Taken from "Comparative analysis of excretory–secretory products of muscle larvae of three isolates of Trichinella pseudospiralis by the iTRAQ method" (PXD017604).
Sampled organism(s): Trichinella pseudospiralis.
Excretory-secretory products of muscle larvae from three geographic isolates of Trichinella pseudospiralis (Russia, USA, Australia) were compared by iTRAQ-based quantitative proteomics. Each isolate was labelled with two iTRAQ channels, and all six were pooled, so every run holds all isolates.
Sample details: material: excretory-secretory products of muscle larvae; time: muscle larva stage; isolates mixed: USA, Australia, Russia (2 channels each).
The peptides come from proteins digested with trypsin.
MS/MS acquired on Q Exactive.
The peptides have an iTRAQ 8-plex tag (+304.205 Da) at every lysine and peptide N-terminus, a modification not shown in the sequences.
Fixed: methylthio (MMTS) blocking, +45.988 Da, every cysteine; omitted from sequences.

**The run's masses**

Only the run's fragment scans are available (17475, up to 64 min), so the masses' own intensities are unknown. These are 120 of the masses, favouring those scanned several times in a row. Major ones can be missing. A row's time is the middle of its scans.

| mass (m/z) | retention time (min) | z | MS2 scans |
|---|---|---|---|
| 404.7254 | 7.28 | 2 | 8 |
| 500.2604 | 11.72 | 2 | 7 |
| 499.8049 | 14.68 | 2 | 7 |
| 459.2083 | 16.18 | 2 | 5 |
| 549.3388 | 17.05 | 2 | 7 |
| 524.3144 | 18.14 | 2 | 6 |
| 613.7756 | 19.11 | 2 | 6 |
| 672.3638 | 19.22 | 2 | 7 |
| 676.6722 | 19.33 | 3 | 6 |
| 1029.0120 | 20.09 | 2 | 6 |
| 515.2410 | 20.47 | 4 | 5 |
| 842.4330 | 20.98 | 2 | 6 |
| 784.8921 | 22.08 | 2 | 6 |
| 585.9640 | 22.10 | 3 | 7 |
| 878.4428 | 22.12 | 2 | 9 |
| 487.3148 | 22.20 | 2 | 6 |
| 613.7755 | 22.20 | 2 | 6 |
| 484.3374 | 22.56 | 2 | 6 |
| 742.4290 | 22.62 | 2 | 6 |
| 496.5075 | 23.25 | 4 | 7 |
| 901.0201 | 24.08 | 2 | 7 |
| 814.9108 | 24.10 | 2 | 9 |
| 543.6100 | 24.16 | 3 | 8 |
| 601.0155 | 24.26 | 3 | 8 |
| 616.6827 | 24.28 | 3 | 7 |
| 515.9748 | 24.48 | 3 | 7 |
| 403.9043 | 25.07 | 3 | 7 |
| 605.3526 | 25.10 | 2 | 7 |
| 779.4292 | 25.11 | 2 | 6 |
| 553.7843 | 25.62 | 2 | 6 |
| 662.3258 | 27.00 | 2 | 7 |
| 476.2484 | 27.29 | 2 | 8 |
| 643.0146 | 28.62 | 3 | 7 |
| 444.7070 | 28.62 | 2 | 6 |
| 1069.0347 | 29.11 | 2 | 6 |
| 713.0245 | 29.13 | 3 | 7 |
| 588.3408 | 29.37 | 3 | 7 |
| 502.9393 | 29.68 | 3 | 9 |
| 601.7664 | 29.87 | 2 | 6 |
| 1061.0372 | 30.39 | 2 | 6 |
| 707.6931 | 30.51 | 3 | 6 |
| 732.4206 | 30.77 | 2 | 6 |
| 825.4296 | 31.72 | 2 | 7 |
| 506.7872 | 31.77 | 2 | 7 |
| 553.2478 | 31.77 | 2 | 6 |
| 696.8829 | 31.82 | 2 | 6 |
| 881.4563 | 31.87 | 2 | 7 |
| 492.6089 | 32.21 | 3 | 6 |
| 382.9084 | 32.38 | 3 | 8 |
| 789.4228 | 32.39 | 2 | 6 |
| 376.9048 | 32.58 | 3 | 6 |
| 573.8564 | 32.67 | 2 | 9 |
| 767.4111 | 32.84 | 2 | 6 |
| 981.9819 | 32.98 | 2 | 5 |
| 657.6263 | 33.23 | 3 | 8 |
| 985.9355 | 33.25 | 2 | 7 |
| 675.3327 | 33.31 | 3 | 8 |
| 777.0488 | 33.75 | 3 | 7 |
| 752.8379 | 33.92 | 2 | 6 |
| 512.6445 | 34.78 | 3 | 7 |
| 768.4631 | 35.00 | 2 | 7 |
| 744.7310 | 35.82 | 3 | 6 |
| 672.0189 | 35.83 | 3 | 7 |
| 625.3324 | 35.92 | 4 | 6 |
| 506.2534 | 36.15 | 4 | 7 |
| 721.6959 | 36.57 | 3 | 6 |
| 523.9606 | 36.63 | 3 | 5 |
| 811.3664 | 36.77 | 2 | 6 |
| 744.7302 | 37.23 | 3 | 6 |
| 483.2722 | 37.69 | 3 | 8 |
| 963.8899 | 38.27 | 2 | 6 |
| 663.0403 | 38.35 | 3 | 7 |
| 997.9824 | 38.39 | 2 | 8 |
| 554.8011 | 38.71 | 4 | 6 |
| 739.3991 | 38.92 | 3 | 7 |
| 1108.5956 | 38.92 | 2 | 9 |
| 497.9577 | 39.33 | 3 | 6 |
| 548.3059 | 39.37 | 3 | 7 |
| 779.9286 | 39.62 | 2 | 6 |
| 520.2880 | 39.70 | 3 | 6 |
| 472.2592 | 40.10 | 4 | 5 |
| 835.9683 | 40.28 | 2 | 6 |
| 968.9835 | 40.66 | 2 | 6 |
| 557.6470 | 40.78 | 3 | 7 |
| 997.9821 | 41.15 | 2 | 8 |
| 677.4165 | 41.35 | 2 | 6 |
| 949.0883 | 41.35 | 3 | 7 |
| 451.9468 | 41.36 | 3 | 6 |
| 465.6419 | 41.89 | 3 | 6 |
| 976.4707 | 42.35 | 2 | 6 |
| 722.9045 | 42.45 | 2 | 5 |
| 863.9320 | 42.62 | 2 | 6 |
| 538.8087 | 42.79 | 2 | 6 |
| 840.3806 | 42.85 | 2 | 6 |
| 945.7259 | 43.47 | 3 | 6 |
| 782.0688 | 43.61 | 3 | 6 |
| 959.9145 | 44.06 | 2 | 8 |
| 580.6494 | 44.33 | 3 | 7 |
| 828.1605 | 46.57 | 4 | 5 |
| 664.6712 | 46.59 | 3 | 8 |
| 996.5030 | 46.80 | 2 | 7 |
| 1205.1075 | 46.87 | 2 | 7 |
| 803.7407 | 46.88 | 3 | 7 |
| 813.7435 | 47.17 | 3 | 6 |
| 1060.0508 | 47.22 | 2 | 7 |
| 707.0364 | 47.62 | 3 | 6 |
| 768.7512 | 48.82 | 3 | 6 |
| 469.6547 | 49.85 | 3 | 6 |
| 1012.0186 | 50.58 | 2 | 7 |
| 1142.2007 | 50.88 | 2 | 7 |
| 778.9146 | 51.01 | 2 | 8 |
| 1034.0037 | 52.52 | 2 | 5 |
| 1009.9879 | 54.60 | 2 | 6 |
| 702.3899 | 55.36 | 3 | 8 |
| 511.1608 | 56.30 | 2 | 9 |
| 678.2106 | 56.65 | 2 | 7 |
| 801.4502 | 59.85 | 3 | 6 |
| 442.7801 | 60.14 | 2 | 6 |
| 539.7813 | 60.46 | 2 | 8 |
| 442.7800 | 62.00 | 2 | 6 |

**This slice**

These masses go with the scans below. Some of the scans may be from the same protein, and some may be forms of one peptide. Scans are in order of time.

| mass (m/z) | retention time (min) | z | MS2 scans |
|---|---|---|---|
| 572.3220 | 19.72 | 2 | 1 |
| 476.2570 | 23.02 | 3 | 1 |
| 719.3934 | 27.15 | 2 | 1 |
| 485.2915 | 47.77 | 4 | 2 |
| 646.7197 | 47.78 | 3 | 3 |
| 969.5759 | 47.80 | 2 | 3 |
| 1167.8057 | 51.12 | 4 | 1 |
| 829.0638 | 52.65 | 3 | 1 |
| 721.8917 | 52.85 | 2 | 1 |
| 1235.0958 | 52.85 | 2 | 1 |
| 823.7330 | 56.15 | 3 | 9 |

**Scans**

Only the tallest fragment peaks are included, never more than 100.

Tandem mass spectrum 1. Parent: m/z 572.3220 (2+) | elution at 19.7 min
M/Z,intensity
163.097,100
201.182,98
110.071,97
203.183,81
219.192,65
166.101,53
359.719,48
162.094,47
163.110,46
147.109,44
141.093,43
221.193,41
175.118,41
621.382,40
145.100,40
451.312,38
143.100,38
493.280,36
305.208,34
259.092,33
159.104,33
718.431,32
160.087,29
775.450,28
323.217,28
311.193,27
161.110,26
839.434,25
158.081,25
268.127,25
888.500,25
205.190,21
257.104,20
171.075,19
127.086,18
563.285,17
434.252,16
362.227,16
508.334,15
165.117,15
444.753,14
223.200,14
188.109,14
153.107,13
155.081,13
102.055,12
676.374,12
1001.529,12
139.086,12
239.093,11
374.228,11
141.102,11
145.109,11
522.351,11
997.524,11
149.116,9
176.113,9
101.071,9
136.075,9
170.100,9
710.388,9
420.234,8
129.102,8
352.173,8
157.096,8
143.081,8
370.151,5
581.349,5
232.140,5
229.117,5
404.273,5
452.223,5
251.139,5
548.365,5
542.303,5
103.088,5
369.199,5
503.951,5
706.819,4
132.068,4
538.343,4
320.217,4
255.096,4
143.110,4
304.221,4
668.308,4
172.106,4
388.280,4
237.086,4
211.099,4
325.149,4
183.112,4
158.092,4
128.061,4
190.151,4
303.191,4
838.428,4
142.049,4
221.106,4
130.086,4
Fragment ions: imm E 102.055; imm H 110.071; y1-NH3 158.092; y1 175.118; y2 232.140; y3-NH3 352.173; y3 369.199; b1 434.252; y5 581.349; b3 676.374; y6 710.388; b4 775.450
Candidates, best first:
#1 EEIVHGR 0.90

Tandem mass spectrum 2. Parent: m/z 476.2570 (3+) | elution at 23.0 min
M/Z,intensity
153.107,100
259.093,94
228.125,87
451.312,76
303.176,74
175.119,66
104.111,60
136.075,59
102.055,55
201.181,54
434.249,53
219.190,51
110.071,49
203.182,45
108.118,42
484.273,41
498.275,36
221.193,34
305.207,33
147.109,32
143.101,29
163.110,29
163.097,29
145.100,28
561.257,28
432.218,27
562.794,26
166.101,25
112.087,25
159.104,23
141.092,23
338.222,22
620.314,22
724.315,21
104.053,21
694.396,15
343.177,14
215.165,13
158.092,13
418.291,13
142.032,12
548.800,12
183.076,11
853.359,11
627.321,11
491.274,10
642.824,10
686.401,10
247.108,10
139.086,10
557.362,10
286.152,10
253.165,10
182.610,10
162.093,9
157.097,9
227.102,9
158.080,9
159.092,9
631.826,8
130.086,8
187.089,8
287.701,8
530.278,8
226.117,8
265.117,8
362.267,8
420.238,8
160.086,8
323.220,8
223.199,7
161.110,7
Fragment ions: imm E 102.055; imm R-NH3 112.087; imm Y 136.075; y1-NH3 158.092; y1 175.119; y2-NH3 286.152; b2²⁺ 287.701; y2 303.176; b1 418.291; y3 432.218; b5²⁺ 498.275; b2-NH3 557.362; y4 561.257; b6²⁺ 562.794; b3-NH3 686.401; y5 724.315; y6 853.359
Candidates, best first:
#1 LREYEEQR 0.99

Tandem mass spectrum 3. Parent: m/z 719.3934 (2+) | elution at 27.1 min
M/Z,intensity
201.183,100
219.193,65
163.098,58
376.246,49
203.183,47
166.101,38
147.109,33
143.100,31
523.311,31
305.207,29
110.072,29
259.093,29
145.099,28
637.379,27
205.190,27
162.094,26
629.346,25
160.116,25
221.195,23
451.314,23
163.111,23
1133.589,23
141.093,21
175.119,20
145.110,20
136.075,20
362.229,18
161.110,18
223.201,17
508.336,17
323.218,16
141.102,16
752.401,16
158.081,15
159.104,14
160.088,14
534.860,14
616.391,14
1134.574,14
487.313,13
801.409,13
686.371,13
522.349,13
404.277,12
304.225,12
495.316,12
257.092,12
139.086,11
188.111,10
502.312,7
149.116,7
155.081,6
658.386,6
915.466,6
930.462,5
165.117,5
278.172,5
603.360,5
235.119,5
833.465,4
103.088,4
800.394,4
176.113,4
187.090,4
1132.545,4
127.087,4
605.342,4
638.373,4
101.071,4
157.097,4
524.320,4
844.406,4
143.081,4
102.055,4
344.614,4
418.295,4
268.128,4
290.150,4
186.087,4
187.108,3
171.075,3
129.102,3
Fragment ions: imm E 102.055; imm Y 136.075; intact tag 305.207; b1 376.246; y1 451.314; a2 495.316; y2 508.336; b2 523.311; y3 637.379; a3 658.386; b3 686.371; y4 752.401; b4 801.409; y5 915.466
Candidates, best first:
#1 AFYN[Deamidated]EGK 0.99

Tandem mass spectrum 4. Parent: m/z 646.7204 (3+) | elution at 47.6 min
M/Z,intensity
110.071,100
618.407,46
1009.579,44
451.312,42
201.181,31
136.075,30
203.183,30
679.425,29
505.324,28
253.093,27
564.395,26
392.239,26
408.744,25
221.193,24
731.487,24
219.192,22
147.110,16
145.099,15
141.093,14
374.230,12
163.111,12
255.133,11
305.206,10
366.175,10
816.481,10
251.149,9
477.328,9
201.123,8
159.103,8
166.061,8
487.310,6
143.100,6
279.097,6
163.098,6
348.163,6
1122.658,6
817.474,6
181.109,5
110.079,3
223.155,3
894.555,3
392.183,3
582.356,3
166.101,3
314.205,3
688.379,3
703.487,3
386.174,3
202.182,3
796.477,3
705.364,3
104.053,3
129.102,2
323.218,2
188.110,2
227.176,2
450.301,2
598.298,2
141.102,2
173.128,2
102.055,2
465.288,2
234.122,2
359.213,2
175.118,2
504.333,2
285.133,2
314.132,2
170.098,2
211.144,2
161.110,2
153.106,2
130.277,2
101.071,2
Fragment ions: imm H 110.071; imm Y 136.075; internal IH-CO 223.155; internal IL 227.176; internal IH 251.149; internal HD 253.093; internal YD 279.097; internal DIH 366.175; b1 392.239; y4²⁺ 408.744; y1 451.312; y5²⁺ 465.288; a2 477.328; b2-H2O 487.310; b2 505.324; y2 564.395; b3 618.407; y3 679.425; b4 731.487; y4 816.481; b5 894.555; b6 1009.579; b7 1122.658
Candidates, best first:
#1 SILLYDIHDLK 0.99

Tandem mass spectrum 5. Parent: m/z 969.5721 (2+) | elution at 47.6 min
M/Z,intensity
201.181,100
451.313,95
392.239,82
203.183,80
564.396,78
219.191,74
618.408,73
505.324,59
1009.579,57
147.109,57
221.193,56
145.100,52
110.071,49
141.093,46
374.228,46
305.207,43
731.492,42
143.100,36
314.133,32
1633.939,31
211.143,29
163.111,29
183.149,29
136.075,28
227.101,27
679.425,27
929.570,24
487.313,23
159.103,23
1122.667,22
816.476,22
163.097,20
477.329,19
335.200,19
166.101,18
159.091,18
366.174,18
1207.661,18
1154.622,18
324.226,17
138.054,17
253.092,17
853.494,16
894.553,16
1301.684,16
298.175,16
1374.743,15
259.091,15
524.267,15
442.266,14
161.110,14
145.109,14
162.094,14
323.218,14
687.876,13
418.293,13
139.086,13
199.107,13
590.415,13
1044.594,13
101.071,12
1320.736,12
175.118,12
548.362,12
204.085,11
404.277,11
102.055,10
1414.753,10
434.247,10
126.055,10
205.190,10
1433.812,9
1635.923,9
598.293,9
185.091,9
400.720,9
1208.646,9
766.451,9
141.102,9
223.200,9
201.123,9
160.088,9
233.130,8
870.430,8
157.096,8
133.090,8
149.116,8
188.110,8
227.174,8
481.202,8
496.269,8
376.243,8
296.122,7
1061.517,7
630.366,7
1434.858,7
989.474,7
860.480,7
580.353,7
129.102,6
The same neutral mass as scan 4, at another charge and at about the same time. The peaks in common include scan 4's b4, b5, b6, b7, y1, y2, y3 and y4.
Fragment ions: imm H 110.071; imm Y 136.075; internal DIH 366.174; b1 392.239; y1 451.313; a2 477.329; internal DIHD 481.202; b2-H2O 487.313; b2 505.324; y2 564.396; a3 590.415; b3 618.408; b8²⁺ 630.366; y3 679.425; b9²⁺ 687.876; b4 731.492; y4 816.476; b5 894.553; y5 929.570; b6 1009.579; y6 1044.594; b7 1122.667; y7 1207.661; y8 1320.736; b9 1374.743; y9 1433.812
Candidates, best first:
#1 SILLYDIHDLK 0.99

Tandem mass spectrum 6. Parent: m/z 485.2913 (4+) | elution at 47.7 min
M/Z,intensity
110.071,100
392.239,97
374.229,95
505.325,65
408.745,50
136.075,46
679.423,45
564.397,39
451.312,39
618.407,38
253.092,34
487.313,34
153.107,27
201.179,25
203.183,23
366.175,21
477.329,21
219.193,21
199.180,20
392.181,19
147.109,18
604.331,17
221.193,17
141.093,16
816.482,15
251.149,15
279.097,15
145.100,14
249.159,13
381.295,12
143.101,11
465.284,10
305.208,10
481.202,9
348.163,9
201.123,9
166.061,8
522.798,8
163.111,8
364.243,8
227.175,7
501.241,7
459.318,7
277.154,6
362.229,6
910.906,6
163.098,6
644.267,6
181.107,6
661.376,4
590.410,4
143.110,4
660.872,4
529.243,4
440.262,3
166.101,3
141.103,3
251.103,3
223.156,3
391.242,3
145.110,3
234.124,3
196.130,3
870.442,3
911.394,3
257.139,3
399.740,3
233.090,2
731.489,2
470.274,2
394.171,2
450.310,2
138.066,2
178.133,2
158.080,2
The same neutral mass as scan 4, at another charge and at about the same time. Recurring here: scan 4's b3, b4, y1, y2, y3, y4, y4²⁺ and y5²⁺.
Fragment ions: imm H 110.071; imm Y 136.075; internal IL-CO 199.180; internal IL 227.175; internal LY-CO 249.159; internal IH 251.149; internal HD 253.092; internal LY 277.154; internal YD 279.097; intact tag 305.208; a1 364.243; internal DIH 366.175; internal LYD 392.181; b1 392.239; y4-H2O²⁺ 399.740; y4²⁺ 408.745; y1 451.312; y5²⁺ 465.284; a2 477.329; internal DIHD 481.202; b2-H2O 487.313; b2 505.325; y6²⁺ 522.798; y2 564.397; a3 590.410; y7²⁺ 604.331; b3 618.407; y8²⁺ 660.872; y8²⁺ iso1 661.376; y3 679.423; b4 731.489; y4 816.482
Candidates, best first:
#1 SILLYDIHDLK 0.99

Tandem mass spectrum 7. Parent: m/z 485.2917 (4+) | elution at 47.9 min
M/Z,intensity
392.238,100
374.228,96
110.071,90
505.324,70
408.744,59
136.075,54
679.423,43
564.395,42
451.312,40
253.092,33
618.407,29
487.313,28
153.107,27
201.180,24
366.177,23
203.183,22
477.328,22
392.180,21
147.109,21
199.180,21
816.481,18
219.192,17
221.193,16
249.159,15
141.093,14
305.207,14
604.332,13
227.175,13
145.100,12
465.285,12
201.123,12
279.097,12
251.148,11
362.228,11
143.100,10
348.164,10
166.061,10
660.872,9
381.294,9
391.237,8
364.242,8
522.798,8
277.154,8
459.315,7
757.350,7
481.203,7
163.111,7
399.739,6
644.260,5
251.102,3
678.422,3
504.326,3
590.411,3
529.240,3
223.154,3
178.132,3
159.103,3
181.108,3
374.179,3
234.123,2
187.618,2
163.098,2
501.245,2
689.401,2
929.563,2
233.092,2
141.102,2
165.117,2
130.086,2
The same precursor as scan 6 and at about the same time. The peaks in common include scan 6's y2, y3, y4, y4²⁺, y5²⁺, y6²⁺, y7²⁺ and y8²⁺.
Fragment ions: imm H 110.071; imm Y 136.075; internal IL-CO 199.180; internal IH-CO 223.154; internal IL 227.175; internal LY-CO 249.159; internal YD-CO 251.102; internal IH 251.148; internal HD 253.092; internal LY 277.154; internal YD 279.097; intact tag 305.207; a1 364.242; internal DIH 366.177; internal LYD 392.180; b1 392.238; y4-H2O²⁺ 399.739; y4²⁺ 408.744; y1 451.312; y5²⁺ 465.285; a2 477.328; internal DIHD 481.203; b2-H2O 487.313; b2 505.324; y6²⁺ 522.798; y2 564.395; a3 590.411; y7²⁺ 604.332; b3 618.407; y8²⁺ 660.872; y3 679.423; y4 816.481; y5 929.563
Candidates, best first:
#1 SILLYDIHDLK 0.99

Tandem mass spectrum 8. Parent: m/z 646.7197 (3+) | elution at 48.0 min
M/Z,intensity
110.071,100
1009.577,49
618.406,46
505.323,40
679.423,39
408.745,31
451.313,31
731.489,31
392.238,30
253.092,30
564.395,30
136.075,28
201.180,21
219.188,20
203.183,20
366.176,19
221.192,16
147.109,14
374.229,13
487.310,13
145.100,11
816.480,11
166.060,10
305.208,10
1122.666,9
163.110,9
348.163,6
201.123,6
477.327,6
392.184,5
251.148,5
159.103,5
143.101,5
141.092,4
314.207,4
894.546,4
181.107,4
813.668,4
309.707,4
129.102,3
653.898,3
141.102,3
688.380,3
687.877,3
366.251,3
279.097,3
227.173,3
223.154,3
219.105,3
The same neutral mass as scan 7, at another charge and at about the same time. The peaks in common include that scan's b1, b2, b3, y1, y2, y3, y4 and y4²⁺.
Fragment ions: imm H 110.071; imm Y 136.075; internal IH-CO 223.154; internal IL 227.173; internal IH 251.148; internal HD 253.092; internal YD 279.097; intact tag 305.208; internal DIH 366.176; b1 392.238; y4²⁺ 408.745; y1 451.313; a2 477.327; b2-H2O 487.310; b2 505.323; y2 564.395; b3 618.406; y3 679.423; b9²⁺ 687.877; b9²⁺ iso1 688.380; b4 731.489; y4 816.480; b5 894.546; b6 1009.577; b7 1122.666
Candidates, best first:
#1 SILLYDIHDLK 0.99

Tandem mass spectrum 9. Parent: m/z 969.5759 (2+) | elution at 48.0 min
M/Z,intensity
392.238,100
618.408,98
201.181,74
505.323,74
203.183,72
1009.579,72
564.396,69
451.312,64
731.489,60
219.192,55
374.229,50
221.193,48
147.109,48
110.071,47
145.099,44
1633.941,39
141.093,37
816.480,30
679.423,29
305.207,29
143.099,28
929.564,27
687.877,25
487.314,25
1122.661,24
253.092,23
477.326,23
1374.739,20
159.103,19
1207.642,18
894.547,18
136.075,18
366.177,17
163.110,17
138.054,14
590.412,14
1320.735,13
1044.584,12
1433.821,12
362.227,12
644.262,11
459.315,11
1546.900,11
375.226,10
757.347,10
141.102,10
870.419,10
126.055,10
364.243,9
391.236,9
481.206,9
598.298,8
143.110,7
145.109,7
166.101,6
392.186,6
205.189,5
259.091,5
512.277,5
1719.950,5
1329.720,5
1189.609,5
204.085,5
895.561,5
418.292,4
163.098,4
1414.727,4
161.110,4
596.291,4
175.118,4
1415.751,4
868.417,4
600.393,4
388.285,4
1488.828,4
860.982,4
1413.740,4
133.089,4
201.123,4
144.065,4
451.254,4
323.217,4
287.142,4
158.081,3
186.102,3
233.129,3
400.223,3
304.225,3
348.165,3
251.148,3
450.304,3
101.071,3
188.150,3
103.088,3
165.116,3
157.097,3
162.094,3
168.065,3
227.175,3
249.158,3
Same neutral mass as scan 8, at another charge and at about the same time. The peaks in common include scan 8's b5, b6, b7, b9²⁺, y1, y2, y3 and y4.
Fragment ions: imm H 110.071; imm Y 136.075; internal IL 227.175; internal IH 251.148; internal HD 253.092; a1 364.243; internal DIH 366.177; b1 392.238; y1 451.312; a2 477.326; b2-H2O 487.314; b2 505.323; y2 564.396; a3 590.412; b3-H2O 600.393; b3 618.408; y3 679.423; b9²⁺ 687.877; b4 731.489; y4 816.480; b5 894.547; y5 929.564; b6 1009.579; y6 1044.584; b7 1122.661; y7 1207.642; y8 1320.735; b9 1374.739; y9 1433.821; y10 1546.900
Candidates, best first:
#1 SILLYDIHDLK 0.99

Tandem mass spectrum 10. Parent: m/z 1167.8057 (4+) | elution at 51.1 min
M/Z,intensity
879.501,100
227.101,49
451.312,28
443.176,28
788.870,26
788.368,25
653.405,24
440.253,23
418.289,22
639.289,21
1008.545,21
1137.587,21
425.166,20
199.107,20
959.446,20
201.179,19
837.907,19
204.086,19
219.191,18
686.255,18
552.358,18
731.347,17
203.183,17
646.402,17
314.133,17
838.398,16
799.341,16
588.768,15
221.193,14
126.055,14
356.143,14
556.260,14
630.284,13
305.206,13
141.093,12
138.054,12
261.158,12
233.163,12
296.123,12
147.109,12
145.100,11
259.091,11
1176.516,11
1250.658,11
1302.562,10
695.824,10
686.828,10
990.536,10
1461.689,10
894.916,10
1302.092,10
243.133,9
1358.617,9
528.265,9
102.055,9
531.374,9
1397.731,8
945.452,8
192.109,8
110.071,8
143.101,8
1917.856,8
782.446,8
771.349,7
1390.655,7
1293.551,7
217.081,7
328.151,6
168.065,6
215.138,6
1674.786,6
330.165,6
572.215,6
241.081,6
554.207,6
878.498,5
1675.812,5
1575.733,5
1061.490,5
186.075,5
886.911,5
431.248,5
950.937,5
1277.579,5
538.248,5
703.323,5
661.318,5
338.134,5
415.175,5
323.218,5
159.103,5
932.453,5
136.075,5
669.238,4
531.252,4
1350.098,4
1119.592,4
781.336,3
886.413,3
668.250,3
Fragment ions: imm E 102.055; imm H 110.071; internal EP-CO 199.107; internal TL 215.138; internal DT 217.081; internal EP 227.101; internal IF-CO 233.163; internal EE-H2O 241.081; internal EI 243.133; internal EE 259.091; internal IF 261.158; internal PES-H2O 296.123; internal PES 314.133; internal DTL 330.165; internal EPE-H2O 338.134; internal EPE 356.143; b1 418.289; y5-H2O²⁺ 431.248; y5²⁺ 440.253; internal PEES 443.176; y1 451.312; b6²⁺ 531.252; b2 531.374; y2 552.358; internal PESEI 556.260; internal PEESE 572.215; b7²⁺ 588.768; b8-H2O²⁺ 630.284; b8²⁺ 639.289; b3 646.402; y3 653.405; internal PEESEN 686.255; b9-H2O²⁺ 686.828; b9²⁺ 695.824; internal PESEIF 703.323; b10²⁺ 731.347; y4 782.446; b11²⁺ 788.368; b11²⁺ iso1 788.870; b12²⁺ 837.907; y5 879.501; b13-NH3²⁺ 886.413; b13-NH3²⁺ iso1 886.911; b13²⁺ 894.916; b5 932.453; b14-NH3²⁺ 950.937; b14²⁺ 959.446; y6-H2O 990.536; y6 1008.545; b6 1061.490; y7-H2O 1119.592; y7 1137.587; b7 1176.516; y8 1250.658; b8 1277.579; b20-NH3²⁺ 1293.551; b20²⁺ 1302.092; b21-NH3²⁺ 1350.098; b21²⁺ 1358.617; b9 1390.655; y9 1397.731; b10 1461.689; b11 1575.733; b12 1674.786; b14 1917.856
Candidates, best first:
#1 IIDCHEDTLANVNEPEESENLPESEIFLEEPETTK 0.99

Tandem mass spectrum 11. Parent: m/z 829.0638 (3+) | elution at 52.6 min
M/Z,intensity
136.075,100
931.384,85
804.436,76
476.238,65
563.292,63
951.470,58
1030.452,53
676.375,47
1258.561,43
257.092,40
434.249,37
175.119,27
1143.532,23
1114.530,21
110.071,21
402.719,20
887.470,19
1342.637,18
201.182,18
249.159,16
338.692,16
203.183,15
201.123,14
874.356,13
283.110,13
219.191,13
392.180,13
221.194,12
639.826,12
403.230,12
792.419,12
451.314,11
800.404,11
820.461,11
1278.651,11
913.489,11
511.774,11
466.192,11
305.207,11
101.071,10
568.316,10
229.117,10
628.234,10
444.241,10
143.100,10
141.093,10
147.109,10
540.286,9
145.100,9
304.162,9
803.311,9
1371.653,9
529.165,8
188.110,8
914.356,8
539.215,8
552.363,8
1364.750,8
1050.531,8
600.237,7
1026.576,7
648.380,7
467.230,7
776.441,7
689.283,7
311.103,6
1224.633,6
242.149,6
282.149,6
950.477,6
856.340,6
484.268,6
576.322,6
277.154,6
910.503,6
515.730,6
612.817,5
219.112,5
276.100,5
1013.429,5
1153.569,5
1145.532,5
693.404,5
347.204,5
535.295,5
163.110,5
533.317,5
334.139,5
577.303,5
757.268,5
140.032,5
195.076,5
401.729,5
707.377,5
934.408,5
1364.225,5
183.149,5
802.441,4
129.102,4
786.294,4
Fragment ions: imm Q 101.071; imm H 110.071; imm Y 136.075; y1 175.119; internal ID-CO 201.123; internal ID 229.117; internal LQ 242.149; internal YI-CO 249.159; internal QM[Oxidation] 276.100; internal YI 277.154; internal M[Oxidation]Y-CO 283.110; y2 304.162; internal M[Oxidation]Y 311.103; internal YID 392.180; y3 403.230; b1 434.249; y8²⁺ 466.192; y9²⁺ 515.730; a2 535.295; internal M[Oxidation]YID 539.215; y4 540.286; b2 563.292; a3 648.380; b3 676.375; y5 689.283; a4 776.441; y6-NH3 786.294; y6 803.311; b4 804.436; y7-H2O 856.340; y7 874.356; b5-CH4SO 887.470; y8-NH3 914.356; y8 931.384; b5 951.470; y9-NH3 1013.429; y9 1030.452; b6-CH4SO 1050.531; b6 1114.530; y10 1143.532; y11 1258.561; b8-CH4SO 1278.651; b8 1342.637; y12 1371.653
Candidates, best first:
#1 EELQM[Oxidation]YIDIVGANCHVER 0.99

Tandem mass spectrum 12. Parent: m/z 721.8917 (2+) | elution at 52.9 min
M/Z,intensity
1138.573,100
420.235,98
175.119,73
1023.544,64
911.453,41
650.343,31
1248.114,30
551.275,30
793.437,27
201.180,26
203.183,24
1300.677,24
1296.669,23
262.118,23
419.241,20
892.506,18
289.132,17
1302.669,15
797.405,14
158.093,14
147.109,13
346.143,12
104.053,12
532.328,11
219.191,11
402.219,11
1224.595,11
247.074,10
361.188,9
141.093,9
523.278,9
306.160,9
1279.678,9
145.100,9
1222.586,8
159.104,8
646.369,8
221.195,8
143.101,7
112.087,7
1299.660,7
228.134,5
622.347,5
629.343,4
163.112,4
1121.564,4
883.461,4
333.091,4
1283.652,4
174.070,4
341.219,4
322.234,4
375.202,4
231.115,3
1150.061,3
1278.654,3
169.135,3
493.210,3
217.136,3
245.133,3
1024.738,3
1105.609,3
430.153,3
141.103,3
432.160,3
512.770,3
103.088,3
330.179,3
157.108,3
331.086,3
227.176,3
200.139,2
Fragment ions: imm M 104.053; imm R-NH3 112.087; y1-H2O 157.108; y1-NH3 158.093; y1 175.119; internal NI-CO 200.139; internal LM-CO 217.136; internal IL 227.176; internal NI 228.134; internal MV 231.115; internal LM 245.133; internal FN 262.118; y2-NH3 289.132; y2 306.160; internal NIL 341.219; internal VFN 361.188; internal FNI 375.202; y3-NH3 402.219; y3 419.241; b1 420.235; a2 523.278; y4 532.328; b2 551.275; a3 622.347; y5-NH3 629.343; y5 646.369; b3 650.343; y6 793.437; b4 797.405; a5 883.461; y7 892.506; b5 911.453; y8 1023.544
Candidates, best first:
#1 DMVFNILMR 0.99

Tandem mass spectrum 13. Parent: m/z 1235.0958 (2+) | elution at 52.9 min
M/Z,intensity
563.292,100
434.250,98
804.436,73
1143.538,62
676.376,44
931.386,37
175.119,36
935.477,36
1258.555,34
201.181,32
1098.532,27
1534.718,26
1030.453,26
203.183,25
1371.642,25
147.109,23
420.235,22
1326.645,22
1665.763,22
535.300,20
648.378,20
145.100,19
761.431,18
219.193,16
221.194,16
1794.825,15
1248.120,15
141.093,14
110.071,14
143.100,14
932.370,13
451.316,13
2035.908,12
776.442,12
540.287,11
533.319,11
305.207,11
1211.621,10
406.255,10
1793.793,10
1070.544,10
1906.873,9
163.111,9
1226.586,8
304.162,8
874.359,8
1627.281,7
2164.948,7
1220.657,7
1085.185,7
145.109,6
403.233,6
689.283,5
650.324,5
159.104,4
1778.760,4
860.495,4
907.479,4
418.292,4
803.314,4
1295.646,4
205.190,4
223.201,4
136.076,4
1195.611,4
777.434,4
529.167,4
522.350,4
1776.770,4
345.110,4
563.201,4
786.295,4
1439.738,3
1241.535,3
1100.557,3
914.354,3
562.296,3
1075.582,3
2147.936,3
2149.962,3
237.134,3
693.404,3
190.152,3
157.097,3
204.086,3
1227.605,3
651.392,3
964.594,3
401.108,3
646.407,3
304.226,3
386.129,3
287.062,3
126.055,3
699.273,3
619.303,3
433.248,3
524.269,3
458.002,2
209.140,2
Against scan 11, the neutral mass is about 15.99 Da lighter. Shared peaks include scan 11's y5, y6, y7, y8, y9, y10, y11 and y12. Shifted by that mass: that scan's b5 to 935.477, b6 to 1098.532, b8 to 1326.645.
Fragment ions: imm H 110.071; imm Y 136.076; internal VG 157.097; y1 175.119; internal HV-CO 209.140; internal HV 237.134; internal CH 287.062; y2 304.162; internal CHV 386.129; y3 403.233; a1 406.255; b1 434.250; a2 535.300; y4 540.287; b2 563.292; a3 648.378; b3 676.376; y5 689.283; a4 776.442; y6-NH3 786.295; y6 803.314; b4 804.436; y7 874.359; a5 907.479; y8-NH3 914.354; y8 931.386; b5 935.477; y9 1030.453; a6 1070.544; b6 1098.532; y10 1143.538; b7 1211.621; p-NH3²⁺ 1226.586; y11-NH3 1241.535; y11 1258.555; b8 1326.645; y12 1371.642; b9 1439.738; y13 1534.718; y14 1665.763; y15-NH3 1776.770; y15 1793.793; y16 1906.873; y17 2035.908
Candidates, best first:
#1 EELQMYIDIVGANCHVER 0.99

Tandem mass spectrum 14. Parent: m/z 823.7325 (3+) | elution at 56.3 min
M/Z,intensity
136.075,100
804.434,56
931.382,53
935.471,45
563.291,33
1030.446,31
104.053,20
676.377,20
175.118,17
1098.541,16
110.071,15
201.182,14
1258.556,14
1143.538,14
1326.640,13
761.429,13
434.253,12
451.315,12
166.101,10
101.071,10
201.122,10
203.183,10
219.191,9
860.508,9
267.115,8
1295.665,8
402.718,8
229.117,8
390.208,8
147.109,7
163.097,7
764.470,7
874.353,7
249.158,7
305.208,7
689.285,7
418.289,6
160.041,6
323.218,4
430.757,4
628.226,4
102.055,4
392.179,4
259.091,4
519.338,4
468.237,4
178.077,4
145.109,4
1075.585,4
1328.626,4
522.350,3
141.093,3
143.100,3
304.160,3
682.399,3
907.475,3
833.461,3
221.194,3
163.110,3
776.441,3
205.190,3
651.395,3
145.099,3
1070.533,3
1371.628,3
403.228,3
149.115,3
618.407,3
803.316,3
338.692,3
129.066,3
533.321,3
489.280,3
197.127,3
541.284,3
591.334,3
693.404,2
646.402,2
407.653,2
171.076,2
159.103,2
Same neutral mass as scan 13, in a different charge state, but 3 min later. Recurring here: scan 13's y5, y6, y7, y8, y9, y10, y11 and y12.
Fragment ions: imm Q 101.071; imm E 102.055; imm M 104.053; imm H 110.071; internal GA 129.066; imm Y 136.075; y1 175.118; internal ID-CO 201.122; internal ID 229.117; y2 304.160; intact tag 305.208; internal YID 392.179; y3 403.228; b1 434.253; b2 563.291; b3 676.377; y5 689.285; a4 776.441; y6 803.316; b4 804.434; y7 874.353; a5 907.475; y8 931.382; b5 935.471; y9 1030.446; b6 1098.541; y10 1143.538; y11 1258.556; b8 1326.640; y12 1371.628
Candidates, best first:
#1 EELQMYIDIVGANCHVER 0.99

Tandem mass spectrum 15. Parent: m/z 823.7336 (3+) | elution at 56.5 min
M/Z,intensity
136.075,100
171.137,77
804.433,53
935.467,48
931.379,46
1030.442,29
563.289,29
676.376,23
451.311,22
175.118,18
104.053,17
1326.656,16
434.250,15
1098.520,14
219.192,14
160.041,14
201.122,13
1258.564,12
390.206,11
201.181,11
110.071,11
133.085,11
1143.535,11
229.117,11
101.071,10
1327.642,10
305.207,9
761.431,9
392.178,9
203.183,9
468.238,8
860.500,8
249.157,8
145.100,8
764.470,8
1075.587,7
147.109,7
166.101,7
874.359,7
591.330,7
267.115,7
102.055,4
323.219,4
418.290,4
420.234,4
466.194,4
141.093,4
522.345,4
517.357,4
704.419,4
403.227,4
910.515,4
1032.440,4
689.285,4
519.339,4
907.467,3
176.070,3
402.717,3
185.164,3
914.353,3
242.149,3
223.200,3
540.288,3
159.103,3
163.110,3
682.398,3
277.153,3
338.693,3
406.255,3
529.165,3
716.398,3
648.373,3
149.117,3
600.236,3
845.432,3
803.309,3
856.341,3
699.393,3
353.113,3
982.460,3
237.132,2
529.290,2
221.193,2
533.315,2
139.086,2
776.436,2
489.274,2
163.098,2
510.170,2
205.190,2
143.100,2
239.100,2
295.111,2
The same neutral mass as scan 13, in a different charge state, but 4 min later. Recurring here: that scan's y4, y5, y6, y7, y8, y9, y10 and y11.
Fragment ions: imm Q 101.071; imm E 102.055; imm M 104.053; imm H 110.071; imm Y 136.075; y1 175.118; internal ID-CO 201.122; internal ID 229.117; internal HV 237.132; internal LQ 242.149; internal YI-CO 249.157; internal MY-CO 267.115; internal YI 277.153; internal MY 295.111; internal YID 392.178; y3 403.227; a1 406.255; b1 434.250; y8²⁺ 466.194; y4 540.288; b2 563.289; a3 648.373; b3 676.376; y5 689.285; a4 776.436; y6 803.309; b4 804.433; y7-H2O 856.341; y7 874.359; y8-NH3 914.353; y8 931.379; b5 935.467; y9 1030.442; b6 1098.520; y10 1143.535; y11 1258.564; b8 1326.656
Candidates, best first:
#1 EELQMYIDIVGANCHVER 0.99

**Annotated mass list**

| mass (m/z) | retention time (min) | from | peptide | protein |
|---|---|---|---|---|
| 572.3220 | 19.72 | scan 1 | EEIVHGR | Apple domain-containing protein (A0A0V1EVU6) |
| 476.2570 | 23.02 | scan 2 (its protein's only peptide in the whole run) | LREYEEQR | mup-2 (rests on one peptide) |
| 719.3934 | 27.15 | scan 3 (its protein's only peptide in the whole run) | AFYN[Deamidated]EGK | Col6a4 (rests on one peptide) |
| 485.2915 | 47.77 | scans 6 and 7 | SILLYDIHDLK | Chitin-binding type-2 domain-containing protein (A0A0V1FNY0) |
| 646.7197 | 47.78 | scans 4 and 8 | SILLYDIHDLK | Chitin-binding type-2 domain-containing protein (A0A0V1FNY0) |
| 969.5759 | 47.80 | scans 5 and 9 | SILLYDIHDLK | Chitin-binding type-2 domain-containing protein (A0A0V1FNY0) |
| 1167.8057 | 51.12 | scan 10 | IIDCHEDTLANVNEPEESENLPESEIFLEEPETTK | Apple domain-containing protein (A0A0V1EVU6) |
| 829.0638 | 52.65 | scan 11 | EELQM[Oxidation]YIDIVGANCHVER | Apple domain-containing protein (A0A0V1EVU6) |
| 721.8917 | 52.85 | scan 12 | DMVFNILMR | Chitin-binding type-2 domain-containing protein (A0A0V1FNY0) |
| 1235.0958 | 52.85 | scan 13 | EELQMYIDIVGANCHVER | Apple domain-containing protein (A0A0V1EVU6) |
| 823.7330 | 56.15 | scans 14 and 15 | EELQMYIDIVGANCHVER | Apple domain-containing protein (A0A0V1EVU6) |

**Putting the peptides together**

- Scans 1, 10, 11, 13, 14 and 15: 3 peptides of Apple domain-containing protein (T4A_3566, A0A0V1EVU6). These scans cover residues 55-72, 245-279 and 630-636 of its 1820 residues.
- Scans 4, 5, 6, 7, 8, 9 and 12: 2 peptides of Chitin-binding type-2 domain-containing protein (T4D_15972, A0A0V1FNY0). These scans cover residues 83-91 and 132-142 of its 351 residues.